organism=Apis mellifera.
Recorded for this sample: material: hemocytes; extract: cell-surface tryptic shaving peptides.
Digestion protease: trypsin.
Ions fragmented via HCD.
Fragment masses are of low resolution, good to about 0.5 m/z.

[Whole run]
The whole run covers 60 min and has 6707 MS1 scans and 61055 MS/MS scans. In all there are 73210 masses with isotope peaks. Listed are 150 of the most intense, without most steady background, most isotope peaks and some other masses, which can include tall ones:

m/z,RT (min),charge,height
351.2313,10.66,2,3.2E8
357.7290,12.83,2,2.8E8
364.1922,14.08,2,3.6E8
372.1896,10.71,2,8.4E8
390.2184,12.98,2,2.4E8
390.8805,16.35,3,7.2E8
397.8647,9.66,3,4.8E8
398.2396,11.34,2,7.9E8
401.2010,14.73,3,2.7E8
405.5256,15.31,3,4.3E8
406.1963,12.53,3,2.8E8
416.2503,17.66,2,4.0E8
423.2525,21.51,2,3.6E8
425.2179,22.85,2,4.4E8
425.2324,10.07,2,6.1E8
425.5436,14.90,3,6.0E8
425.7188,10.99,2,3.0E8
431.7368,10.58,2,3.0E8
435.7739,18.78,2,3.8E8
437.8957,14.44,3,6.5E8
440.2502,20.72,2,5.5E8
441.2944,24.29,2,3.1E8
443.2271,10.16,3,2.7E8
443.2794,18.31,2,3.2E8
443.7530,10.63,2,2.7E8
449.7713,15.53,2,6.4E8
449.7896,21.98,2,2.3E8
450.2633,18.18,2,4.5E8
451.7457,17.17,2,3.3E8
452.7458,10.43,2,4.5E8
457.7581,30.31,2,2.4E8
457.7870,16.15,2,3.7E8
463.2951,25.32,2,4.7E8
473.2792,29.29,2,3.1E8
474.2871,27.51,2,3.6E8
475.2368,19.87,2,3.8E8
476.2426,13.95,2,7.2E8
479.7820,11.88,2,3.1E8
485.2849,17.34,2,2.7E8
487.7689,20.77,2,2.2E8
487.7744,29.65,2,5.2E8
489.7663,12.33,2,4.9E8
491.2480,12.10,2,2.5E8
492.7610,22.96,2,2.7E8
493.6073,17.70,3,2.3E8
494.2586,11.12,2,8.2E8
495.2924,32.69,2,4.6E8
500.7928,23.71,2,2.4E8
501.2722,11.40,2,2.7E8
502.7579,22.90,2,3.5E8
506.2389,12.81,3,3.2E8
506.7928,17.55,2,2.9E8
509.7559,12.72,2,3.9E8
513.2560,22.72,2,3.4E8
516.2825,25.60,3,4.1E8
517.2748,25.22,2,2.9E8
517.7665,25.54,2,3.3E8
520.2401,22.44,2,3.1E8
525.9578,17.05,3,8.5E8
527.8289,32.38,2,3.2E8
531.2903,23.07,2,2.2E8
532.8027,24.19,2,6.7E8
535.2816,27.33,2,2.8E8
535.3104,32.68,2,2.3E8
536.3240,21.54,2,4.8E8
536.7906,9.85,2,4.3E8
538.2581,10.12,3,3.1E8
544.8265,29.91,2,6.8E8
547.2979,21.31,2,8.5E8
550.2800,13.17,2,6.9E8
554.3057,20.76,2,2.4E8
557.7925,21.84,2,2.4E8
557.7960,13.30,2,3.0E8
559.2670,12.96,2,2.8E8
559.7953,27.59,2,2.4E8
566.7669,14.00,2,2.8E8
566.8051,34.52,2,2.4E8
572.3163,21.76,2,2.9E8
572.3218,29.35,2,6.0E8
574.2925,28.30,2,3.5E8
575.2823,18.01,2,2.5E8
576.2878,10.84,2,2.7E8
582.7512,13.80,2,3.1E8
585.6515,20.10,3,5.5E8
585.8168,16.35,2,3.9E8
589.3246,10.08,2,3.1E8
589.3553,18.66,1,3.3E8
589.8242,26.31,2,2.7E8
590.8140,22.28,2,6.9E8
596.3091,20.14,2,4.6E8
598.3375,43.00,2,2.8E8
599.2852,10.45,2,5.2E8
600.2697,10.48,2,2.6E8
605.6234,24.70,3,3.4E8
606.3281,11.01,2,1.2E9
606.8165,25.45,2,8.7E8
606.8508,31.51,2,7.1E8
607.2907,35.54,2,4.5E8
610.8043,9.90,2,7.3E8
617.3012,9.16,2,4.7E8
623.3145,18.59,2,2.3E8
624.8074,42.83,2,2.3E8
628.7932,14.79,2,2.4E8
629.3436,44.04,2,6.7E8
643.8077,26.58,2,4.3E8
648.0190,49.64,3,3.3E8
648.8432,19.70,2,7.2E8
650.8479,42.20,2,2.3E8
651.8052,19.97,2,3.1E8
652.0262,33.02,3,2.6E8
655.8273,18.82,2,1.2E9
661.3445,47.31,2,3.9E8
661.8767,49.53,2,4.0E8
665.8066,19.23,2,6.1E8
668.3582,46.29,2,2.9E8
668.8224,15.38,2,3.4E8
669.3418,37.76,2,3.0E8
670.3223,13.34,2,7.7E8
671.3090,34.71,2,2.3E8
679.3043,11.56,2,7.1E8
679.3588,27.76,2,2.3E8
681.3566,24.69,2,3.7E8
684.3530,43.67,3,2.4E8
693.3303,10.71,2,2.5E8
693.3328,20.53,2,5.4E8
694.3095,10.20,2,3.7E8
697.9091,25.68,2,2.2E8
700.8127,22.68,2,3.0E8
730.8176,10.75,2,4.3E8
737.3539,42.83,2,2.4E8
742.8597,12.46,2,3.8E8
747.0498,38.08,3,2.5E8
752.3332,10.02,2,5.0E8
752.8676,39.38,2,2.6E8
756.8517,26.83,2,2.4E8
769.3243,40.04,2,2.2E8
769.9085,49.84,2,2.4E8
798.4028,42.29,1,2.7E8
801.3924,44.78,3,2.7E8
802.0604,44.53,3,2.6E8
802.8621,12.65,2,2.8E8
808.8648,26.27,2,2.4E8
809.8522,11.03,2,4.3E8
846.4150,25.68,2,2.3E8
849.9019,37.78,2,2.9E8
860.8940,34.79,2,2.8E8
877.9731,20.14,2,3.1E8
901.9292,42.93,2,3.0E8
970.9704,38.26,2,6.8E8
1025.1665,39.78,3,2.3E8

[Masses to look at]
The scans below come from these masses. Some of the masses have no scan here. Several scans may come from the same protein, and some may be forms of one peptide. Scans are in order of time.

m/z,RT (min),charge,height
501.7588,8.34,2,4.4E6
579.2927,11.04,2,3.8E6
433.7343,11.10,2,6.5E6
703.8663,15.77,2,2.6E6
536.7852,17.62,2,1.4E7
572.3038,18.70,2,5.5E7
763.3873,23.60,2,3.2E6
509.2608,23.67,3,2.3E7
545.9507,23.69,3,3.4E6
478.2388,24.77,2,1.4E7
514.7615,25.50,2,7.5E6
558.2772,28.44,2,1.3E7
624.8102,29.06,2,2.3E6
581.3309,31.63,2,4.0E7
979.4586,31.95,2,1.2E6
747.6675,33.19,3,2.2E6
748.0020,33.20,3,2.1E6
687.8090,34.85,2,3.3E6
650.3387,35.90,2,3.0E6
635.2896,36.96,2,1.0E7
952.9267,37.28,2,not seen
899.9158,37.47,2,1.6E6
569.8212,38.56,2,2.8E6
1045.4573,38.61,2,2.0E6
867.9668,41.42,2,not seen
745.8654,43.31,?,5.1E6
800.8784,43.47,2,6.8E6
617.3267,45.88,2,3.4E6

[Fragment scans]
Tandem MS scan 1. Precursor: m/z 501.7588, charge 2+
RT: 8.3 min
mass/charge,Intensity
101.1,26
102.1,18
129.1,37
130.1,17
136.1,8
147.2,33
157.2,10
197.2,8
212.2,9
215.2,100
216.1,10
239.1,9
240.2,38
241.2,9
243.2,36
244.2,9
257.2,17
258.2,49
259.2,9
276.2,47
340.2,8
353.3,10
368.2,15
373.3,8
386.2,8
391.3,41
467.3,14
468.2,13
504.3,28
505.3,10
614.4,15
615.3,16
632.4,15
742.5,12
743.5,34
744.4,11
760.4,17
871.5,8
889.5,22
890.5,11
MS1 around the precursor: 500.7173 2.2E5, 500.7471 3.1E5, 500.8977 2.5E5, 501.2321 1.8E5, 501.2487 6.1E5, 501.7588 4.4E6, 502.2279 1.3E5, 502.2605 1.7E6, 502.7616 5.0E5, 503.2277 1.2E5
Fragment ions: 215.2 = a2 | 258.2 = y2-H2O | 276.2 = y2 | 391.3 = y3 | 129.1 = y1-H2O | 243.2 = b2 | 743.5 = y6-NH3 | 147.2 = y1 | 504.3 = y4 | 889.5 = y7 | 760.4 = y6 | 615.3 = y5-NH3 | 614.4 = y5-H2O | 632.4 = y5 | 742.5 = y6-H2O | 890.5 = y7 13C | 744.4 = y6-NH3 13C | 505.3 = y4 13C | 353.3 = b3-H2O | 373.3 = y3-H2O
ID: LEQQIDEK 99%
Protein: Digestive cysteine proteinase 1 (LOC409517, A0A7M7GQ25)

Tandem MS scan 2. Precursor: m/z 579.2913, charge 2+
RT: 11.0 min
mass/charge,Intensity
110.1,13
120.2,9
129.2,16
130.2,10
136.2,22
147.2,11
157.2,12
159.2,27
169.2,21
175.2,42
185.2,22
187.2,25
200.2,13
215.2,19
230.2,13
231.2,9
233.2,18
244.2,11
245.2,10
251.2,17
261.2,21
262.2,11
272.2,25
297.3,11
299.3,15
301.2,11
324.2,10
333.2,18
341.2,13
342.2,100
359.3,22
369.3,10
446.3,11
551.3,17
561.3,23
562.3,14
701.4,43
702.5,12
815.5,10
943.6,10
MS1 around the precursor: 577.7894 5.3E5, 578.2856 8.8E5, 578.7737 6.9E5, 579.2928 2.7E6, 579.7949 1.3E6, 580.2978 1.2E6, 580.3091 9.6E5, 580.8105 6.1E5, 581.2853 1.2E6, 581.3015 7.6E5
Fragment ions: 342.2 = y7-H2O 2+ | 701.4 = y7 | 187.2 = a2 | 272.2 = b3 | 215.2 = b2 | 333.2 = y3 | 129.2 = y1-H2O | 702.5 = y7 13C | 244.2 = a3 or y2-H2O | 147.2 = y1 | 446.3 = y4 | 815.5 = y8 | 943.6 = y10
ID: VDGANPSAIADK 99%
Protein: Glutaredoxin 3 (409355, A0A7M7IS32)

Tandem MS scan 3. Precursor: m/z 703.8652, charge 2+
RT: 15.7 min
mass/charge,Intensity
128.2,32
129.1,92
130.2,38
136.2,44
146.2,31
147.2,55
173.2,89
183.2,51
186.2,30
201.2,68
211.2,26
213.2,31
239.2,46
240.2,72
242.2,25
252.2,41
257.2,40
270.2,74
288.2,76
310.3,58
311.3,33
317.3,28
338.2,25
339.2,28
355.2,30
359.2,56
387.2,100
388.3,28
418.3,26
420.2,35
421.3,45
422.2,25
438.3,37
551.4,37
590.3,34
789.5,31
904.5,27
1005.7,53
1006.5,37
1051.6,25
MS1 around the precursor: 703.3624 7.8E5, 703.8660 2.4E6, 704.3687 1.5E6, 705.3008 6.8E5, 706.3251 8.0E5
Fragment ions: 129.1 = y1-H2O | 240.2 = b2-NH3 | 310.3 = y2 | 147.2 = y1 | 239.2 = b2-H2O | 136.2 = imm Y | 257.2 = b2 | 438.3 = y3 | 551.4 = y4 | 420.2 = y3-H2O | 339.2 = b3-NH3 | 338.2 = b3-H2O | 1051.6 = y9
ID: QQVTENGVIQYK 98%
Protein: Nucleolar protein 6 (LOC551689, A0A7M7IXZ8)

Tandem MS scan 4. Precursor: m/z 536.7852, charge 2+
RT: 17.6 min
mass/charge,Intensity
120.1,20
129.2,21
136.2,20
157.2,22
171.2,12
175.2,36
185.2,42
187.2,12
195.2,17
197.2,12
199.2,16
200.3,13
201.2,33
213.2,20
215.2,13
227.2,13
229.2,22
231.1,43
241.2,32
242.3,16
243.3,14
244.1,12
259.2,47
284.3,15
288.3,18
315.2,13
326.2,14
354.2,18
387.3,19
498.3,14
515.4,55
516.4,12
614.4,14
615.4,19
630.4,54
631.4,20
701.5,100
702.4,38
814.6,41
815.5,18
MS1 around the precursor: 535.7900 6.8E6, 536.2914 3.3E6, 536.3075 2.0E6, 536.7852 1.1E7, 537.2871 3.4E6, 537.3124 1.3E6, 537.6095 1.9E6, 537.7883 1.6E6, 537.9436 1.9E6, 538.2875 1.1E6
Fragment ions: 701.5 = y6 | 515.4 = y4 | 630.4 = y5 | 259.2 = b2 | 231.1 = a2 | 814.6 = y7 | 702.4 = y6 13C | 175.2 = y1 | 241.2 = b2-H2O | 157.2 = y1-H2O | 631.4 = y5 13C | 387.3 = y3 | 815.5 = y7 13C | 288.3 = y2 | 354.2 = b3-H2O | 498.3 = y4-NH3 | 516.4 = y4 13C
ID: EEIADQVIR 99%
Protein: Surfeit locus protein 4 homolog (552234, A0A7M7RBK1)

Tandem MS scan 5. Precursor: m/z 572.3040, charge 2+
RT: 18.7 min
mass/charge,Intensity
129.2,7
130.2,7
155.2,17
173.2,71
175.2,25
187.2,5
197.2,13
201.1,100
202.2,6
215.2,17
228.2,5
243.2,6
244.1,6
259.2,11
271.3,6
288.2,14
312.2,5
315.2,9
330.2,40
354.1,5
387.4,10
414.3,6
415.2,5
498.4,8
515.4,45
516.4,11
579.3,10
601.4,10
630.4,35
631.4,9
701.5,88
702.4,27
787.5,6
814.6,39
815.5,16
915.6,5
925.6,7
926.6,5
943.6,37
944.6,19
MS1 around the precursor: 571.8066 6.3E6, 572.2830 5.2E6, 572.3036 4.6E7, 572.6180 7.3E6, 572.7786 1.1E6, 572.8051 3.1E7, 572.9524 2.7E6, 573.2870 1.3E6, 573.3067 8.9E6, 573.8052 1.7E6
Relative to scan 4, the neutral mass is about 71.04 Da heavier. Shared peaks include scan 4's y1, y2, y3, y4, y5, y6 and y7. Shifted by that mass: that scan's b2 to 330.2 (b3 here).
Fragment ions: 201.1 = b2 | 701.5 = y6 | 173.2 = a2 | 515.4 = y4 | 330.2 = b3 | 814.6 = y7 | 943.6 = y8 | 630.4 = y5 | 702.4 = y6 13C | 175.2 = y1 | 944.6 = y8 13C | 815.5 = y7 13C | 288.2 = y2 | 516.4 = y4 13C | 601.4 = a6 | 387.4 = y3 | 631.4 = y5 13C | 498.4 = y4-NH3 | 925.6 = y8-H2O | 271.3 = y2-NH3 | 312.2 = b3-H2O
ID: AEEIADQVIR 99%
Protein: Surfeit locus protein 4 homolog (552234, A0A7M7RBK1)

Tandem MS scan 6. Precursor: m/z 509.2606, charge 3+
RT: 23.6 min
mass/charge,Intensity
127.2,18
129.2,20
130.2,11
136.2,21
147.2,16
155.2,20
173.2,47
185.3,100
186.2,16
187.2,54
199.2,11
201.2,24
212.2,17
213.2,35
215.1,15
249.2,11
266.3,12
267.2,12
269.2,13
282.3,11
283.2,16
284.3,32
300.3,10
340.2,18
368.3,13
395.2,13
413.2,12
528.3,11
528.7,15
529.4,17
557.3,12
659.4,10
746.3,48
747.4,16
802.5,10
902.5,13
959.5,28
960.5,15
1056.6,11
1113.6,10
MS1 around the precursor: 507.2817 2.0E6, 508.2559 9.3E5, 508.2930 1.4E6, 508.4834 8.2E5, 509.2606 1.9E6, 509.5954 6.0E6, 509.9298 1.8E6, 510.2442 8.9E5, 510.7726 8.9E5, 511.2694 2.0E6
Fragment ions: 185.3 = a2 | 746.3 = y6 | 213.2 = b2 | 284.3 = y2 | 959.5 = y9 | 129.2 = y1-H2O | 747.4 = y6 13C | 147.2 = y1 | 960.5 = y9 13C | 528.7 = y10 2+ | 395.2 = y3-H2O or b4-H2O | 902.5 = y8 | 266.3 = y2-H2O | 413.2 = y3 | 557.3 = y11 2+ or b12 2+ | 282.3 = b3-H2O | 528.3 = y4 | 1056.6 = y10 | 300.3 = b3 | 659.4 = y5 | 1113.6 = y11 or b12
ID: IVSLGPGGVSMDEHK 99%
Protein: Surfeit locus protein 4 homolog (552234, A0A7M7RBK1)

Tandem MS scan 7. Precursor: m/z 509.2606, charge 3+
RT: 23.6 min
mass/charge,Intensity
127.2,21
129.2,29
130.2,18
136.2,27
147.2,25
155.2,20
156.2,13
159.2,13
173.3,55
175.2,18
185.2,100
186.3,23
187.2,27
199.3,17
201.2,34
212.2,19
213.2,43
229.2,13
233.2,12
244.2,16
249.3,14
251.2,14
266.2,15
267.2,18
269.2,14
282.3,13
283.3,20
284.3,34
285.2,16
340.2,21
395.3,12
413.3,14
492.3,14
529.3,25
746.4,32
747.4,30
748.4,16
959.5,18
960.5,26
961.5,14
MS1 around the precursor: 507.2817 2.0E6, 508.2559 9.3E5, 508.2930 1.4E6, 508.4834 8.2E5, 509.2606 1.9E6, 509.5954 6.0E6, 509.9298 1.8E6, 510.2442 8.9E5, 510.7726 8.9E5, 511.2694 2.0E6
Same precursor as scan 6 and at about the same time. Shared peaks include that scan's b2, y1, y2, y6 and y9.
Fragment ions: 185.2 = a2 | 213.2 = b2 | 284.3 = y2 | 746.4 = y6 | 129.2 = y1-H2O | 147.2 = y1 | 959.5 = y9 | 266.2 = y2-H2O | 413.3 = y3 or b4 | 282.3 = b3-H2O | 395.3 = b4-H2O or y3-H2O
ID: IVSLGPGGVSMDEHK 90%
Protein: Surfeit locus protein 4 homolog (552234, A0A7M7RBK1)

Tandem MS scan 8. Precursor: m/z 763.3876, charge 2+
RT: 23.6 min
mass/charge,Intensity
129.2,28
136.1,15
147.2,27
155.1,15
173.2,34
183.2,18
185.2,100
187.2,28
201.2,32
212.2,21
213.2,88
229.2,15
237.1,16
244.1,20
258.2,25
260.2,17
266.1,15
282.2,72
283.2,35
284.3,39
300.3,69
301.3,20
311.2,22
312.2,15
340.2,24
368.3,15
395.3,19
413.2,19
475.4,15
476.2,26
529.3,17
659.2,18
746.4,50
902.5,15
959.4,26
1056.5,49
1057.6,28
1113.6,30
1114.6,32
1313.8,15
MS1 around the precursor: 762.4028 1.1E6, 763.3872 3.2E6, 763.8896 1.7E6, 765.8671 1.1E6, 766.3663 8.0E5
The same neutral mass as scan 6, in a different charge state and at about the same time. Recurring here: scan 6's b3, y1, y2, y5, y6, y8, y9 and y10.
Fragment ions: 185.2 = a2 | 213.2 = b2 | 282.2 = b3-H2O | 300.3 = b3 | 746.4 = y6 | 1056.5 = y10 | 284.3 = y2 | 1113.6 = y11 or b12 | 129.2 = y1-H2O | 1057.6 = y10 13C | 147.2 = y1 | 959.4 = y9 | 413.2 = y3 or b4 | 395.3 = y3-H2O or b4-H2O | 659.2 = y5 | 902.5 = y8 | 1313.8 = y13 | 266.1 = y2-H2O
ID: IVSLGPGGVSMDEHK 99%
Protein: Surfeit locus protein 4 homolog (552234, A0A7M7RBK1)

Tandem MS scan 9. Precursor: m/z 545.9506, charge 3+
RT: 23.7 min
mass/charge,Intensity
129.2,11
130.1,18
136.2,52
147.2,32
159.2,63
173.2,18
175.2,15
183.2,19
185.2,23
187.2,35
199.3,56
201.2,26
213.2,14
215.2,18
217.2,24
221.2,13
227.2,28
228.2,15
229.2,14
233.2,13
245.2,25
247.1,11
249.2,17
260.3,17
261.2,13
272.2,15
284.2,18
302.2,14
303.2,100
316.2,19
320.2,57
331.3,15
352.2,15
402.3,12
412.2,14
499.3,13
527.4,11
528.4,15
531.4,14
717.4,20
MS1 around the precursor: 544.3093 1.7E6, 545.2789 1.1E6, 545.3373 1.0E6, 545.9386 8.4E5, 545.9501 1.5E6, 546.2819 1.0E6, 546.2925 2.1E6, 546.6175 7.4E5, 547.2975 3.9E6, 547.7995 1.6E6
Fragment ions: 136.2 = imm Y | 187.2 = a2 | 147.2 = y1 | 717.4 = y7 | 130.1 = y1-NH3 | 215.2 = b2 | 260.3 = y2 | 331.3 = y3 | 352.2 = b3 | 531.4 = y5 | 499.3 = b4 | 402.3 = y4
ID: ITHFVYGTGEEAALK 99%
Protein: Nucleolar protein 6 (LOC551689, A0A7M7IXZ8)

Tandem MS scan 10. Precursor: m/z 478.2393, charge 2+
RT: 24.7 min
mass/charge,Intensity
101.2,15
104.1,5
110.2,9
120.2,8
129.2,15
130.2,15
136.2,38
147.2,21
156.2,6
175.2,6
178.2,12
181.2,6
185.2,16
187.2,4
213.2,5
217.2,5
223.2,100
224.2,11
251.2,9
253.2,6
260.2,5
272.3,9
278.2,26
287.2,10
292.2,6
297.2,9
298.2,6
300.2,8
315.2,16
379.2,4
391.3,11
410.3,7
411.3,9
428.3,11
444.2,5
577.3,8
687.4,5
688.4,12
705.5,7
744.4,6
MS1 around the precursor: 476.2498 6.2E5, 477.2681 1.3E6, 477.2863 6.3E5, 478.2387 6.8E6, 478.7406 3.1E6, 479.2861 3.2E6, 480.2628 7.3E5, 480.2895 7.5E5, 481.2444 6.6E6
Fragment ions: 223.2 = a2 | 136.2 = imm Y | 278.2 = y2 | 147.2 = y1 | 130.2 = y1-NH3 | 129.2 = y1-H2O | 688.4 = y5-NH3 | 391.3 = y3 | 251.2 = b2 | 577.3 = y4 | 705.5 = y5 | 687.4 = y5-H2O | 260.2 = y2-H2O | 104.1 = imm M | 379.2 = b3
ID: SYQWIMK 99%
Protein: Digestive cysteine proteinase 1 (LOC409517, A0A7M7GQ25)

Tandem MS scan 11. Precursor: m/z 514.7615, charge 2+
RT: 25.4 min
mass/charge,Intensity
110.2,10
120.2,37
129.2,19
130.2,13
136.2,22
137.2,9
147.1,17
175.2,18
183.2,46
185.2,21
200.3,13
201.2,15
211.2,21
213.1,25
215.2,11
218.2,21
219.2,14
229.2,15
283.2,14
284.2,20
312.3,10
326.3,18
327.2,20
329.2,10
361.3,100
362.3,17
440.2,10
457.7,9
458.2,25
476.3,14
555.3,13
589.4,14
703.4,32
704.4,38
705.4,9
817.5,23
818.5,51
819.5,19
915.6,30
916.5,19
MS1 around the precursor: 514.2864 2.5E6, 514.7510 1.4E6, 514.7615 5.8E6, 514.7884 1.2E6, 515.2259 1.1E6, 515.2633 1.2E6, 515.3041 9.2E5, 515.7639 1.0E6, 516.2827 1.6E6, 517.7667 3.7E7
Fragment ions: 361.3 = y2 | 818.5 = y6 | 183.2 = a2 | 703.4 = y5 | 915.6 = y7 | 458.2 = y3-H2O or y7 2+ | 211.2 = b2 | 916.5 = y7 13C | 819.5 = y6 13C | 326.3 = b3 | 175.2 = y1 | 362.3 = y2 13C | 589.4 = y4 | 476.3 = y3 | 440.2 = b4
ID: IPDNLDWR 99%
Protein: Digestive cysteine proteinase 1 (LOC409517, A0A7M7GQ25)

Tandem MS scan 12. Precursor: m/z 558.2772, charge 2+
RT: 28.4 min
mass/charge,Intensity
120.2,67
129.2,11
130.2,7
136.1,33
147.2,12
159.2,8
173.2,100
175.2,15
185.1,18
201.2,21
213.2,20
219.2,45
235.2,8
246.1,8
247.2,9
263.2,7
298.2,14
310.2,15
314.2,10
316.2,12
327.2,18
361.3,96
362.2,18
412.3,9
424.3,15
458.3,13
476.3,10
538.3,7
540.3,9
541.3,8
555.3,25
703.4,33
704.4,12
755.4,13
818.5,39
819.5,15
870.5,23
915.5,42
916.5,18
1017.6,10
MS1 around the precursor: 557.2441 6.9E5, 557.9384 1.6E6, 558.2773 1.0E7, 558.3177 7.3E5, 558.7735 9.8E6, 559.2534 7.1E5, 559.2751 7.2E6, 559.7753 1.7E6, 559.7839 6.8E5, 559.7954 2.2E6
Compared with scan 11, the neutral mass is about 87.03 Da heavier. The peaks in common include scan 11's y1, y2, y3, y5, y6 and y7. Moved by the same mass: that scan's b2 to 298.2 (b3 here).
Fragment ions: 173.2 = a2 | 361.3 = y2 | 915.5 = y7 | 818.5 = y6 | 703.4 = y5 | 201.2 = b2 | 362.2 = y2 13C | 916.5 = y7 13C | 819.5 = y6 13C | 175.2 = y1 | 298.2 = b3 | 755.4 = b7 | 458.3 = y3-H2O or y7 2+ | 704.4 = y5 13C | 476.3 = y3 | 159.2 = imm W
ID: SIPDNLDWR 99%
Protein: Digestive cysteine proteinase 1 (LOC409517, A0A7M7GQ25)

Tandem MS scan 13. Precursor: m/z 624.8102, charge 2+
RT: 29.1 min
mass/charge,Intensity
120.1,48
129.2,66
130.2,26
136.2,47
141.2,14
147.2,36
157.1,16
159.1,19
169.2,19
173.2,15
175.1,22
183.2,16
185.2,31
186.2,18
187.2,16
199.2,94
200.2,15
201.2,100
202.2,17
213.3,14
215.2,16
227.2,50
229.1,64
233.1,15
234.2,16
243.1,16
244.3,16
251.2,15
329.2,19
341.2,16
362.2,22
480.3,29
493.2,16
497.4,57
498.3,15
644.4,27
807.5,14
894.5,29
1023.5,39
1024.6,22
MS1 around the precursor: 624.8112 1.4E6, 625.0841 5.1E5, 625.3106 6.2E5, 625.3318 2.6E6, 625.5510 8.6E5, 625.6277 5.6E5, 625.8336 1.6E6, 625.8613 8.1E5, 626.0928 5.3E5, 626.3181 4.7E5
Fragment ions: 201.2 = a2 | 129.2 = y1-H2O | 229.1 = b2 | 147.2 = y1 | 362.2 = y3 | 493.2 = y4 | 234.2 = y2
ID: DLVEAIDMQSK 99%
Protein: Nucleolar protein 6 (LOC551689, A0A7M7IXZ8)

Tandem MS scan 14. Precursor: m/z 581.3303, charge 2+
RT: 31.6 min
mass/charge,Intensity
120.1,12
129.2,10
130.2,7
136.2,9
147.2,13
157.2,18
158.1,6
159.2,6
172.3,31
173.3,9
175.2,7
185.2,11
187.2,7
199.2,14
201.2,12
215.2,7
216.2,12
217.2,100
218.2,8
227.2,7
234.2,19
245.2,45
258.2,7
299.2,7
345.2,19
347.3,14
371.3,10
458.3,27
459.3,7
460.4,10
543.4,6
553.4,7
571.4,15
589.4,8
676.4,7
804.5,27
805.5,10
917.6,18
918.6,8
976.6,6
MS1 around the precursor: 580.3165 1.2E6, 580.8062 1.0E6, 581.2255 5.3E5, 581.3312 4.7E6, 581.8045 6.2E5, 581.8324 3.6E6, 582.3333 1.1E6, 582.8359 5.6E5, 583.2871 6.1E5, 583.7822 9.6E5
Fragment ions: 217.2 = a2 | 245.2 = b2 | 804.5 = y7 | 234.2 = y2 | 917.6 = y8 | 571.4 = y5-H2O | 347.3 = y3 | 147.2 = y1 | 216.2 = y2-H2O | 129.2 = y1-H2O | 460.4 = y4 | 805.5 = y7 13C | 918.6 = y8 13C | 589.4 = y5 | 227.2 = b2-H2O
ID: MLISQELISK 99%
Protein: Surfeit locus protein 4 homolog (552234, A0A7M7RBK1)

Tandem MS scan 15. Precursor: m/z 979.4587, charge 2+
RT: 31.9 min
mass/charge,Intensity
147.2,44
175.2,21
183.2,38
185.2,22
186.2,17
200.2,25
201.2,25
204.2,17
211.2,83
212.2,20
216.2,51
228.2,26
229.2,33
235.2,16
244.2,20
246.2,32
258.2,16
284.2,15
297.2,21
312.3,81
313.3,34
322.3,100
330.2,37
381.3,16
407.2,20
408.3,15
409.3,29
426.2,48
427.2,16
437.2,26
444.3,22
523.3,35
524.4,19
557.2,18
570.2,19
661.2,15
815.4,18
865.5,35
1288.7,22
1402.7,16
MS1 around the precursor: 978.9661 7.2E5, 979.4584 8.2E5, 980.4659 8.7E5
Fragment ions: 211.2 = b2-H2O | 312.3 = b3-H2O | 426.2 = b4-H2O | 147.2 = y1 | 330.2 = b3 | 865.5 = y14 2+ | 523.3 = y4 | 229.2 = b2 | 246.2 = y2 | 409.3 = y3 | 228.2 = y2-H2O | 444.3 = b4 | 1288.7 = b11-H2O | 815.4 = y6 | 557.2 = b5
ID: [+42.0106]-SVTNLNSQQEYENYVK 99%
Protein: Glutaredoxin 3 (409355, A0A7M7IS32)

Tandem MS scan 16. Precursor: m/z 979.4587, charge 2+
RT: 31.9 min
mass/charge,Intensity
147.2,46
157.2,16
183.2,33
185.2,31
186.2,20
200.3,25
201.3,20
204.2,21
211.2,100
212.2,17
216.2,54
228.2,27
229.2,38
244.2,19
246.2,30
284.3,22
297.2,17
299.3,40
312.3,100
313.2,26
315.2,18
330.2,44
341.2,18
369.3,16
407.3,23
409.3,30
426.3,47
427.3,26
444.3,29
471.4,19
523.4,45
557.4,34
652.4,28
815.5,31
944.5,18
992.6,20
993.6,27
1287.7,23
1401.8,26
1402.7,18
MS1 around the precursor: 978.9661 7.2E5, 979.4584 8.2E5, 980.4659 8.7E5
Same precursor as scan 15 and at about the same time. Shared peaks include scan 15's b3, b4, b5, y1, y2, y3, y4 and y6.
Fragment ions: 211.2 = b2-H2O | 312.3 = b3-H2O | 426.3 = b4-H2O | 147.2 = y1 | 523.4 = y4 | 330.2 = b3 | 229.2 = b2 | 557.4 = b5 | 815.5 = y6 | 246.2 = y2 | 409.3 = y3 | 444.3 = b4 | 652.4 = y5 | 228.2 = y2-H2O | 1401.8 = y11 | 1287.7 = y10 | 944.5 = y7 | 1402.7 = y11 13C
ID: [+42.0106]-SVTNLNSQQEYENYVK 99%
Protein: Glutaredoxin 3 (409355, A0A7M7IS32)

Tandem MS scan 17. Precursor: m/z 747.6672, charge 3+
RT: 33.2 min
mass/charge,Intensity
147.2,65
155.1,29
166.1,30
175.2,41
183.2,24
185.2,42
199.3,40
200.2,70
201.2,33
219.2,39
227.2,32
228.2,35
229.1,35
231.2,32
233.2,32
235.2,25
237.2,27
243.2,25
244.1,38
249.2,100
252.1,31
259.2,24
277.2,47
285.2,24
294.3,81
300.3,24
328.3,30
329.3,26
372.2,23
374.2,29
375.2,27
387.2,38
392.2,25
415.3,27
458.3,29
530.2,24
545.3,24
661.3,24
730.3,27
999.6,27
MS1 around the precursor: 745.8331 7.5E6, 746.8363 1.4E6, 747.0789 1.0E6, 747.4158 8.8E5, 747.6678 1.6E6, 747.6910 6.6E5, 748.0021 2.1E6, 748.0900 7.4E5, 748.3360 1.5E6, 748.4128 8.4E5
Fragment ions: 249.2 = a2 | 294.3 = y2 | 147.2 = y1 | 277.2 = b2 | 415.3 = b10 3+ | 999.6 = y8 | 392.2 = y3-NH3 | 259.2 = b2-H2O
ID: EFVHNYDTHVNEAFEDFK 60%
Protein: Digestive cysteine proteinase 1 (LOC409517, A0A7M7GQ25), if the peptide is right

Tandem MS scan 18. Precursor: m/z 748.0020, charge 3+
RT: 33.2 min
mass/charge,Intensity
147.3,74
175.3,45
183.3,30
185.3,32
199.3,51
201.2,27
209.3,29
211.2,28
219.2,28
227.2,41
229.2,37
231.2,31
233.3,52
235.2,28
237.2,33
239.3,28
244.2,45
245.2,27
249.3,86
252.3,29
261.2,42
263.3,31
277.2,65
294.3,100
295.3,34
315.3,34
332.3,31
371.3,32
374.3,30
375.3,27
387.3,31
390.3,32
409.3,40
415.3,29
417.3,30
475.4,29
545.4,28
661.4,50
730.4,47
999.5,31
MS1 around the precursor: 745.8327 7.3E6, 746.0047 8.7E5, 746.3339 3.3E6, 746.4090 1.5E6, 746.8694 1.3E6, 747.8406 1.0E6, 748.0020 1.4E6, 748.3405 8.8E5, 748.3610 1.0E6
Fragment ions: none made
ID: no peptide assigned

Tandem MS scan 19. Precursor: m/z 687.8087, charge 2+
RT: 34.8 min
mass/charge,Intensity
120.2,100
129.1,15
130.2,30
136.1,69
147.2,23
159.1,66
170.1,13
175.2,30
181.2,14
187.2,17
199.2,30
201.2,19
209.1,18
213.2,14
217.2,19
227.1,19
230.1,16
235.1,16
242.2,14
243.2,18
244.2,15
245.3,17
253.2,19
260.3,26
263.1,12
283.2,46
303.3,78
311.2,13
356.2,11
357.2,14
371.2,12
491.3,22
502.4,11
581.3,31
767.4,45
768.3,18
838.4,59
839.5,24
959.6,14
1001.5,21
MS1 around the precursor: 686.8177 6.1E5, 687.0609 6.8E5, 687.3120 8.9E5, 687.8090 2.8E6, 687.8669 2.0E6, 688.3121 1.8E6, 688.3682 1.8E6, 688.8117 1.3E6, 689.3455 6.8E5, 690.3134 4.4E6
Fragment ions: 120.2 = imm F | 303.3 = y3 | 136.1 = imm Y | 159.1 = imm W | 838.4 = y7 | 767.4 = y6 | 581.3 = y5 | 199.2 = a2 | 175.2 = y1 | 839.5 = y7 13C | 1001.5 = y8 | 227.1 = b2 | 209.1 = b2-H2O | 768.3 = y6 13C | 357.2 = b3-NH3 | 356.2 = b3-H2O
ID: EPFYAWYDGAR 99%
Protein: Digestive cysteine proteinase 1 (LOC409517, A0A7M7GQ25)

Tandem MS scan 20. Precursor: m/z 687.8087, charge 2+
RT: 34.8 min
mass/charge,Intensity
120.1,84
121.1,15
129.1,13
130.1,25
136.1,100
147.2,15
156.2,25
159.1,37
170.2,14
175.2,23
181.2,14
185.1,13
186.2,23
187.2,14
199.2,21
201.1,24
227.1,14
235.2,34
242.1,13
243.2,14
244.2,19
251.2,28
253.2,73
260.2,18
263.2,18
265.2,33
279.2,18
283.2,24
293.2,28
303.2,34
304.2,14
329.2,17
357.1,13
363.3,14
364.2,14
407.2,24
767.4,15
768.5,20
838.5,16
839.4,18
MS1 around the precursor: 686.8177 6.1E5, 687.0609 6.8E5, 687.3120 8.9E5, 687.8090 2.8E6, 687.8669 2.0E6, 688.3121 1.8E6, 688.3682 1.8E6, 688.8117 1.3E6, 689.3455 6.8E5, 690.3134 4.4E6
Same precursor as scan 19 and at about the same time. The peaks in common include that scan's b2, y1, y3, y6 and y7.
Fragment ions: 136.1 = imm Y | 120.1 = imm F | 159.1 = imm W | 303.2 = y3 | 175.2 = y1 | 199.2 = a2 | 838.5 = y7 | 767.4 = y6 | 227.1 = b2
ID: EPFYAWYDGAR 95%
Protein: Digestive cysteine proteinase 1 (LOC409517, A0A7M7GQ25)

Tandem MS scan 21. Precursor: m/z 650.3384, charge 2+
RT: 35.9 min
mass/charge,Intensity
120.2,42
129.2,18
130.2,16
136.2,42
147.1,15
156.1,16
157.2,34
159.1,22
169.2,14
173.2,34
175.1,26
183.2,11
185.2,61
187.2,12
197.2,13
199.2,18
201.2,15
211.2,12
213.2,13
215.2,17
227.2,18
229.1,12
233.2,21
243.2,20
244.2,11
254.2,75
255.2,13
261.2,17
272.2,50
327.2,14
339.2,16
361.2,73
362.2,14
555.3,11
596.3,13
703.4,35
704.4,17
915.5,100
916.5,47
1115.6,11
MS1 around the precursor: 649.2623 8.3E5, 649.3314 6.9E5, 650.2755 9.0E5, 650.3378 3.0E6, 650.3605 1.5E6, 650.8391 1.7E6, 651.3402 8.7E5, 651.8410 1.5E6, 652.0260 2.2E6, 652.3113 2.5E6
Compared with scan 12, the neutral mass is about 184.12 Da heavier. The peaks in common include scan 12's y1, y2, y5 and y7.
Fragment ions: 915.5 = y7 | 254.2 = b3-H2O | 361.2 = y2 | 185.2 = b2 | 272.2 = b3 | 916.5 = y7 13C | 703.4 = y5 | 157.2 = a2 | 175.1 = y1 | 159.1 = imm W | 704.4 = y5 13C | 362.2 = y2 13C | 1115.6 = y9
ID: IASIPDNLDWR 99%
Protein: Digestive cysteine proteinase 1 (LOC409517, A0A7M7GQ25)

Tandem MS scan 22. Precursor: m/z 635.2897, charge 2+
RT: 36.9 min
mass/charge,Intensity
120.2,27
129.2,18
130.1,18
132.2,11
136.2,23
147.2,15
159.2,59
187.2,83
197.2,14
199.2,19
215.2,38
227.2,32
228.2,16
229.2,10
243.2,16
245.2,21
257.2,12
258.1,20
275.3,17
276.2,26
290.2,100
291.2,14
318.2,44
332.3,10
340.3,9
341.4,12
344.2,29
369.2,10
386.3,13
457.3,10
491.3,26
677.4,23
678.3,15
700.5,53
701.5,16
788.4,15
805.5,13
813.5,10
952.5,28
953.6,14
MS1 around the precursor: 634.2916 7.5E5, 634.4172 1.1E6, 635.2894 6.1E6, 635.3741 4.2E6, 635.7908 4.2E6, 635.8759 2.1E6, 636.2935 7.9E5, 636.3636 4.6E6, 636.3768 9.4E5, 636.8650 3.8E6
Fragment ions: 290.2 = a2 | 159.2 = imm W | 318.2 = b2 | 952.5 = y7 | 120.2 = imm F | 491.3 = y4 | 677.4 = y5 | 258.1 = y2-NH3 | 130.1 = y1-NH3 | 129.2 = y1-H2O | 275.3 = y2 | 147.2 = y1 | 788.4 = y6-NH3 | 953.6 = y7 13C | 386.3 = y3-H2O | 805.5 = y6 | 257.2 = y2-H2O
ID: MWFQWSEQK 99%
Protein: Surfeit locus protein 4 homolog (552234, A0A7M7RBK1)

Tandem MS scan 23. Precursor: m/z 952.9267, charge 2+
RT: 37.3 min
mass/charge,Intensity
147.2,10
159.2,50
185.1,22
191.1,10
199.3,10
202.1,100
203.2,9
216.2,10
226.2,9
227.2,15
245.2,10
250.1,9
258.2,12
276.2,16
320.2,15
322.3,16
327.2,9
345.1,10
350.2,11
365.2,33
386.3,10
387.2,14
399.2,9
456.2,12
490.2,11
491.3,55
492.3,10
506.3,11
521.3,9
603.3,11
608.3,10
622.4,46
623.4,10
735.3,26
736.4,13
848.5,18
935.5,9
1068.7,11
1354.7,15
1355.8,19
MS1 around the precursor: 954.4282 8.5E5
Fragment ions: 202.1 = b2 | 491.3 = y4 | 159.2 = imm W | 622.4 = y5 | 365.2 = b3 | 735.3 = y6 | 185.1 = b2-NH3 | 848.5 = y7 | 276.2 = y2 | 1354.7 = y12 | 387.2 = y3-NH3 | 736.4 = y6 13C | 258.2 = y2-H2O | 1068.7 = y9 | 506.3 = y8 2+ | 147.2 = y1 | 623.4 = y5 13C | 608.3 = b5 | 386.3 = y3-H2O | 492.3 = y4 13C
ID: SNYWGNDGYILMSQEK 99%
Protein: Digestive cysteine proteinase 1 (LOC409517, A0A7M7GQ25)

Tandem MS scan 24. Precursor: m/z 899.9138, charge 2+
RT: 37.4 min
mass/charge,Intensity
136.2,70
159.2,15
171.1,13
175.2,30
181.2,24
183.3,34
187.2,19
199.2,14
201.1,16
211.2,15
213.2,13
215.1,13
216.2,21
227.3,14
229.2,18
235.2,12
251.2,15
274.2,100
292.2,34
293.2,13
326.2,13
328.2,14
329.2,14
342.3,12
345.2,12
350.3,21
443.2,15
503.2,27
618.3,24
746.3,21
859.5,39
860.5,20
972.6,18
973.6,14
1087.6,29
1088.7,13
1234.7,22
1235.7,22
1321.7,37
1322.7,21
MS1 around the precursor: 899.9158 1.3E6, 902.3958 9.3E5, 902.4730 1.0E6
Fragment ions: 274.2 = y2 | 136.2 = imm Y | 859.5 = y7 | 1321.7 = y11 | 175.2 = y1 | 1087.6 = y9 | 503.2 = y4 | 618.3 = y5 | 1234.7 = y10 | 1322.7 = y11 13C | 350.3 = b3 | 746.3 = y6 | 860.5 = y7 13C | 187.2 = b2 | 972.6 = y8 | 159.2 = a2 | 973.6 = y8 13C | 1088.7 = y9 13C
ID: ADYQSFDILQDNDVR 99%
Protein: Glutaredoxin 3 (409355, A0A7M7IS32)

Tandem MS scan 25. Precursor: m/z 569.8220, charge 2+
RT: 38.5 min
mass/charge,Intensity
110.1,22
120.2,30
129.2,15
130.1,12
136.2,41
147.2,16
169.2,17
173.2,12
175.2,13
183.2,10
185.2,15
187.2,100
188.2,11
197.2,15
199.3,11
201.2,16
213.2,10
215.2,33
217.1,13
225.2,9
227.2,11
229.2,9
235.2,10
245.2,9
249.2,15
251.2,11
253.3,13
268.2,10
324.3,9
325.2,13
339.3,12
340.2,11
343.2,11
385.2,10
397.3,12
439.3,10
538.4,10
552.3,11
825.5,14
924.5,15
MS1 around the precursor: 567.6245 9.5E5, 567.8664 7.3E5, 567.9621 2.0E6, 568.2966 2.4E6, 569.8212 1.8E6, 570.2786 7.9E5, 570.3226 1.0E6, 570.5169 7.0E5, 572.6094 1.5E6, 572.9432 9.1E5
Fragment ions: 187.2 = a2 | 136.2 = imm Y | 215.2 = b2 | 147.2 = y1 | 924.5 = y8 | 197.2 = b2-H2O | 129.2 = y1-H2O | 825.5 = y7 | 397.3 = y3
ID: TIVSILDSYK 90%
Protein: Glutaredoxin 3 (409355, A0A7M7IS32)

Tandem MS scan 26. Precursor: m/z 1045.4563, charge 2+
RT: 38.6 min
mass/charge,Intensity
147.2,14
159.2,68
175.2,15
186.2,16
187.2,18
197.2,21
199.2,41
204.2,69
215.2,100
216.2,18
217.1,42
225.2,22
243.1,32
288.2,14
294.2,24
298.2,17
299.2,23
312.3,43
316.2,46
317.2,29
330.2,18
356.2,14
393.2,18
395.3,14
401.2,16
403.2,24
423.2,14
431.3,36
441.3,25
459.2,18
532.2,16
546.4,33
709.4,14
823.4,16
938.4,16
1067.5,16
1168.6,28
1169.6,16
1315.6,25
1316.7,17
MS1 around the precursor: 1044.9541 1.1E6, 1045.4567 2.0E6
Fragment ions: 215.2 = a2 | 204.2 = y2 | 159.2 = imm W | 312.3 = b3-H2O | 431.3 = y4 | 546.4 = y5 | 243.1 = b2 | 317.2 = y3 | 1168.6 = y10 | 441.3 = b4-H2O | 1315.6 = y11 | 299.2 = y3-H2O | 225.2 = b2-H2O | 459.2 = b4 | 187.2 = y2-NH3 | 330.2 = b3 | 1316.7 = y11 13C | 823.4 = y7 | 1169.6 = y10 13C | 1067.5 = y9 | 186.2 = y2-H2O | 938.4 = y8 | 147.2 = y1 | 709.4 = y6
ID: EISEWEFTEDNYDNIGK picked at isotope +1 99%
Protein: Nucleolar protein 6 (LOC551689, A0A7M7IXZ8)

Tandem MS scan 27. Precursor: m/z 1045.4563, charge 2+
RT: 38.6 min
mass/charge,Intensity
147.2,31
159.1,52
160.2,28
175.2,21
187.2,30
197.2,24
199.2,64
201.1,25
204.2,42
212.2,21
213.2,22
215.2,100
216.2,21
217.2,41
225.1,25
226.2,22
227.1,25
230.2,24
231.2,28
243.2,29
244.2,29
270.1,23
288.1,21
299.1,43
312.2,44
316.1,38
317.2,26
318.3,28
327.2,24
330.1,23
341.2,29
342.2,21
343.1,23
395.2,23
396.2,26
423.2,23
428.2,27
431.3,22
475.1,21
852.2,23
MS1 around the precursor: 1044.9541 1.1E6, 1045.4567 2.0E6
Fragment ions: 215.2 = a2 | 159.1 = imm W | 312.2 = b3-H2O | 299.1 = y3-H2O | 204.2 = y2 | 147.2 = y1 | 187.2 = y2-NH3 | 243.2 = b2 | 225.1 = b2-H2O | 330.1 = b3 | 431.3 = y4
ID: EISEWEFTEDNYDNIGK picked at isotope +1 85%
Protein: Nucleolar protein 6 (LOC551689, A0A7M7IXZ8)

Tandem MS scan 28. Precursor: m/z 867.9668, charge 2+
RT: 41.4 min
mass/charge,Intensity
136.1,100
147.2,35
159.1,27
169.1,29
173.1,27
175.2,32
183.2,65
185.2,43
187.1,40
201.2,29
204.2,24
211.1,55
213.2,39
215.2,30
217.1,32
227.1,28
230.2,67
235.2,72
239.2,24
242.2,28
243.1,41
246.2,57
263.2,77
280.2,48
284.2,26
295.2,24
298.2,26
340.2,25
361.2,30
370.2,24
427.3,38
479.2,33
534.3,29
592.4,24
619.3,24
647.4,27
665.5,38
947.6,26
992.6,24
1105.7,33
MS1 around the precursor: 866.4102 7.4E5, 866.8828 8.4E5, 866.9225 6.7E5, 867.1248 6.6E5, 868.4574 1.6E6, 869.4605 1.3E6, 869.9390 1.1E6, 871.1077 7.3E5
Fragment ions: 263.2 = b2 | 235.2 = a2 | 147.2 = y1 | 479.2 = y5 | 947.6 = y9 | 204.2 = y2 | 592.4 = y6
ID: YVSPLEVNLQLSTSGK 90%
Protein: Nucleolar protein 6 (LOC551689, A0A7M7IXZ8)

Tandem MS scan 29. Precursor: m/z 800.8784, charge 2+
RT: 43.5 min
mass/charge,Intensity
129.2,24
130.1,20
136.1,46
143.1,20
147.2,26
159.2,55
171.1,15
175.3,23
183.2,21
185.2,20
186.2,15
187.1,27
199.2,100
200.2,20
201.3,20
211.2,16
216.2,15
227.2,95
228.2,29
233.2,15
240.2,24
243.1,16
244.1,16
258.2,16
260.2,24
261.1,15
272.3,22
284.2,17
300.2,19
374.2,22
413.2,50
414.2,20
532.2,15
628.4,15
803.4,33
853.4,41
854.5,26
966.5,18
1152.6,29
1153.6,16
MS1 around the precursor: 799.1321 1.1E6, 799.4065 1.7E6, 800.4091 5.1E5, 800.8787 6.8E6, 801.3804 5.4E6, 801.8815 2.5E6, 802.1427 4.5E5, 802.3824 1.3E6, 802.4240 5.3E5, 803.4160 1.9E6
Fragment ions: none made
ID: no peptide assigned

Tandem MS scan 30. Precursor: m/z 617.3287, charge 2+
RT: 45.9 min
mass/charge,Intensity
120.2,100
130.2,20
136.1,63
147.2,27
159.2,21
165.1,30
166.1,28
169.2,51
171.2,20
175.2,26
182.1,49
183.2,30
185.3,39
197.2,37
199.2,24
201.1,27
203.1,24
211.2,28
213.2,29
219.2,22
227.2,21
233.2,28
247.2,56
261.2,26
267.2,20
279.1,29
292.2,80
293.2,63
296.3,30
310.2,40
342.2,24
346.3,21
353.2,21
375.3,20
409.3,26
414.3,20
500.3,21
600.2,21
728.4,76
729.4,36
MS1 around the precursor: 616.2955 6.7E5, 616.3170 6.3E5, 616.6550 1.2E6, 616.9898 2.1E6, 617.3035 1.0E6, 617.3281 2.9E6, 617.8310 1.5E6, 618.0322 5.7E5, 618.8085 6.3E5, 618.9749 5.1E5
Fragment ions: 120.2 = imm F | 292.2 = y2-H2O or b3-H2O | 728.4 = b7 | 136.1 = imm Y | 182.1 = y1 | 310.2 = b3 or y2 | 729.4 = b7 13C | 211.2 = b2 | 409.3 = b4 or y3
ID: IPVVGFDPVQY 99%
Protein: Nucleolar protein 6 (LOC551689, A0A7M7IXZ8)

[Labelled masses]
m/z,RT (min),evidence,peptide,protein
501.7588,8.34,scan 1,LEQQIDEK,Digestive cysteine proteinase 1 (A0A7M7GQ25)
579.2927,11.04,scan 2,VDGANPSAIADK,Glutaredoxin 3 (A0A7M7IS32)
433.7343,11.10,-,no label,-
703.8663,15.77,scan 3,QQVTENGVIQYK,Nucleolar protein 6 (A0A7M7IXZ8)
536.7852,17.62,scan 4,EEIADQVIR,Surfeit locus protein 4 homolog (A0A7M7RBK1)
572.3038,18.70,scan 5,AEEIADQVIR,Surfeit locus protein 4 homolog (A0A7M7RBK1)
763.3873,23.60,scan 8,IVSLGPGGVSMDEHK,Surfeit locus protein 4 homolog (A0A7M7RBK1)
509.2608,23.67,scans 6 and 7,IVSLGPGGVSMDEHK,Surfeit locus protein 4 homolog (A0A7M7RBK1)
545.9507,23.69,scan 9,ITHFVYGTGEEAALK,Nucleolar protein 6 (A0A7M7IXZ8)
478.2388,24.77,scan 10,SYQWIMK,Digestive cysteine proteinase 1 (A0A7M7GQ25)
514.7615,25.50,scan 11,IPDNLDWR,Digestive cysteine proteinase 1 (A0A7M7GQ25)
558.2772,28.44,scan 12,SIPDNLDWR,Digestive cysteine proteinase 1 (A0A7M7GQ25)
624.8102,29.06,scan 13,DLVEAIDMQSK,Nucleolar protein 6 (A0A7M7IXZ8)
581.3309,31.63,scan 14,MLISQELISK,Surfeit locus protein 4 homolog (A0A7M7RBK1)
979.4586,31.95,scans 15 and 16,[+42.0106]-SVTNLNSQQEYENYVK,Glutaredoxin 3 (A0A7M7IS32)
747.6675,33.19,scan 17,EFVHNYDTHVNEAFEDFK (uncertain),"Digestive cysteine proteinase 1 (A0A7M7GQ25), if the peptide is right"
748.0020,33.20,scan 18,no label,-
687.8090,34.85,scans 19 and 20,EPFYAWYDGAR,Digestive cysteine proteinase 1 (A0A7M7GQ25)
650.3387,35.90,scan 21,IASIPDNLDWR,Digestive cysteine proteinase 1 (A0A7M7GQ25)
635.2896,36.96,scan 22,MWFQWSEQK,Surfeit locus protein 4 homolog (A0A7M7RBK1)
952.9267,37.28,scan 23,SNYWGNDGYILMSQEK,Digestive cysteine proteinase 1 (A0A7M7GQ25)
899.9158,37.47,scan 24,ADYQSFDILQDNDVR,Glutaredoxin 3 (A0A7M7IS32)
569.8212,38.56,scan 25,TIVSILDSYK,Glutaredoxin 3 (A0A7M7IS32)
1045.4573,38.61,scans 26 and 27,EISEWEFTEDNYDNIGK picked at isotope +1,Nucleolar protein 6 (A0A7M7IXZ8)
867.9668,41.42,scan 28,YVSPLEVNLQLSTSGK,Nucleolar protein 6 (A0A7M7IXZ8)
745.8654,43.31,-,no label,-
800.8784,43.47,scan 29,no label,-
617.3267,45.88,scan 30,IPVVGFDPVQY,Nucleolar protein 6 (A0A7M7IXZ8)

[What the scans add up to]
- Scans 1, 10, 11, 12, 19, 20, 21 and 23: 7 peptides of Digestive cysteine proteinase 1 (LOC409517, A0A7M7GQ25). These scans cover residues 45-55, 139-146, 328-338, 403-409 and 520-535 of its 549 residues. Scan 17 may belong here too.
- Scans 2, 15, 16, 24 and 25: 4 peptides of Glutaredoxin 3 (409355, A0A7M7IS32). These scans cover residues 2-17, 90-101 and 154-178 of its 223 residues.
- Scans 3, 9, 13, 26, 27, 28 and 30: 6 peptides of Nucleolar protein 6 (LOC551689, A0A7M7IXZ8). These scans cover residues 432-448, 552-566, 636-651, 713-724, 953-963 and 1035-1045 of its 1050 residues.
- Scans 4, 5, 6, 7, 8, 14 and 22: 5 peptides of Surfeit locus protein 4 homolog (552234, A0A7M7RBK1). These scans cover residues 1-20, 45-53 and 253-267 of its 270 residues.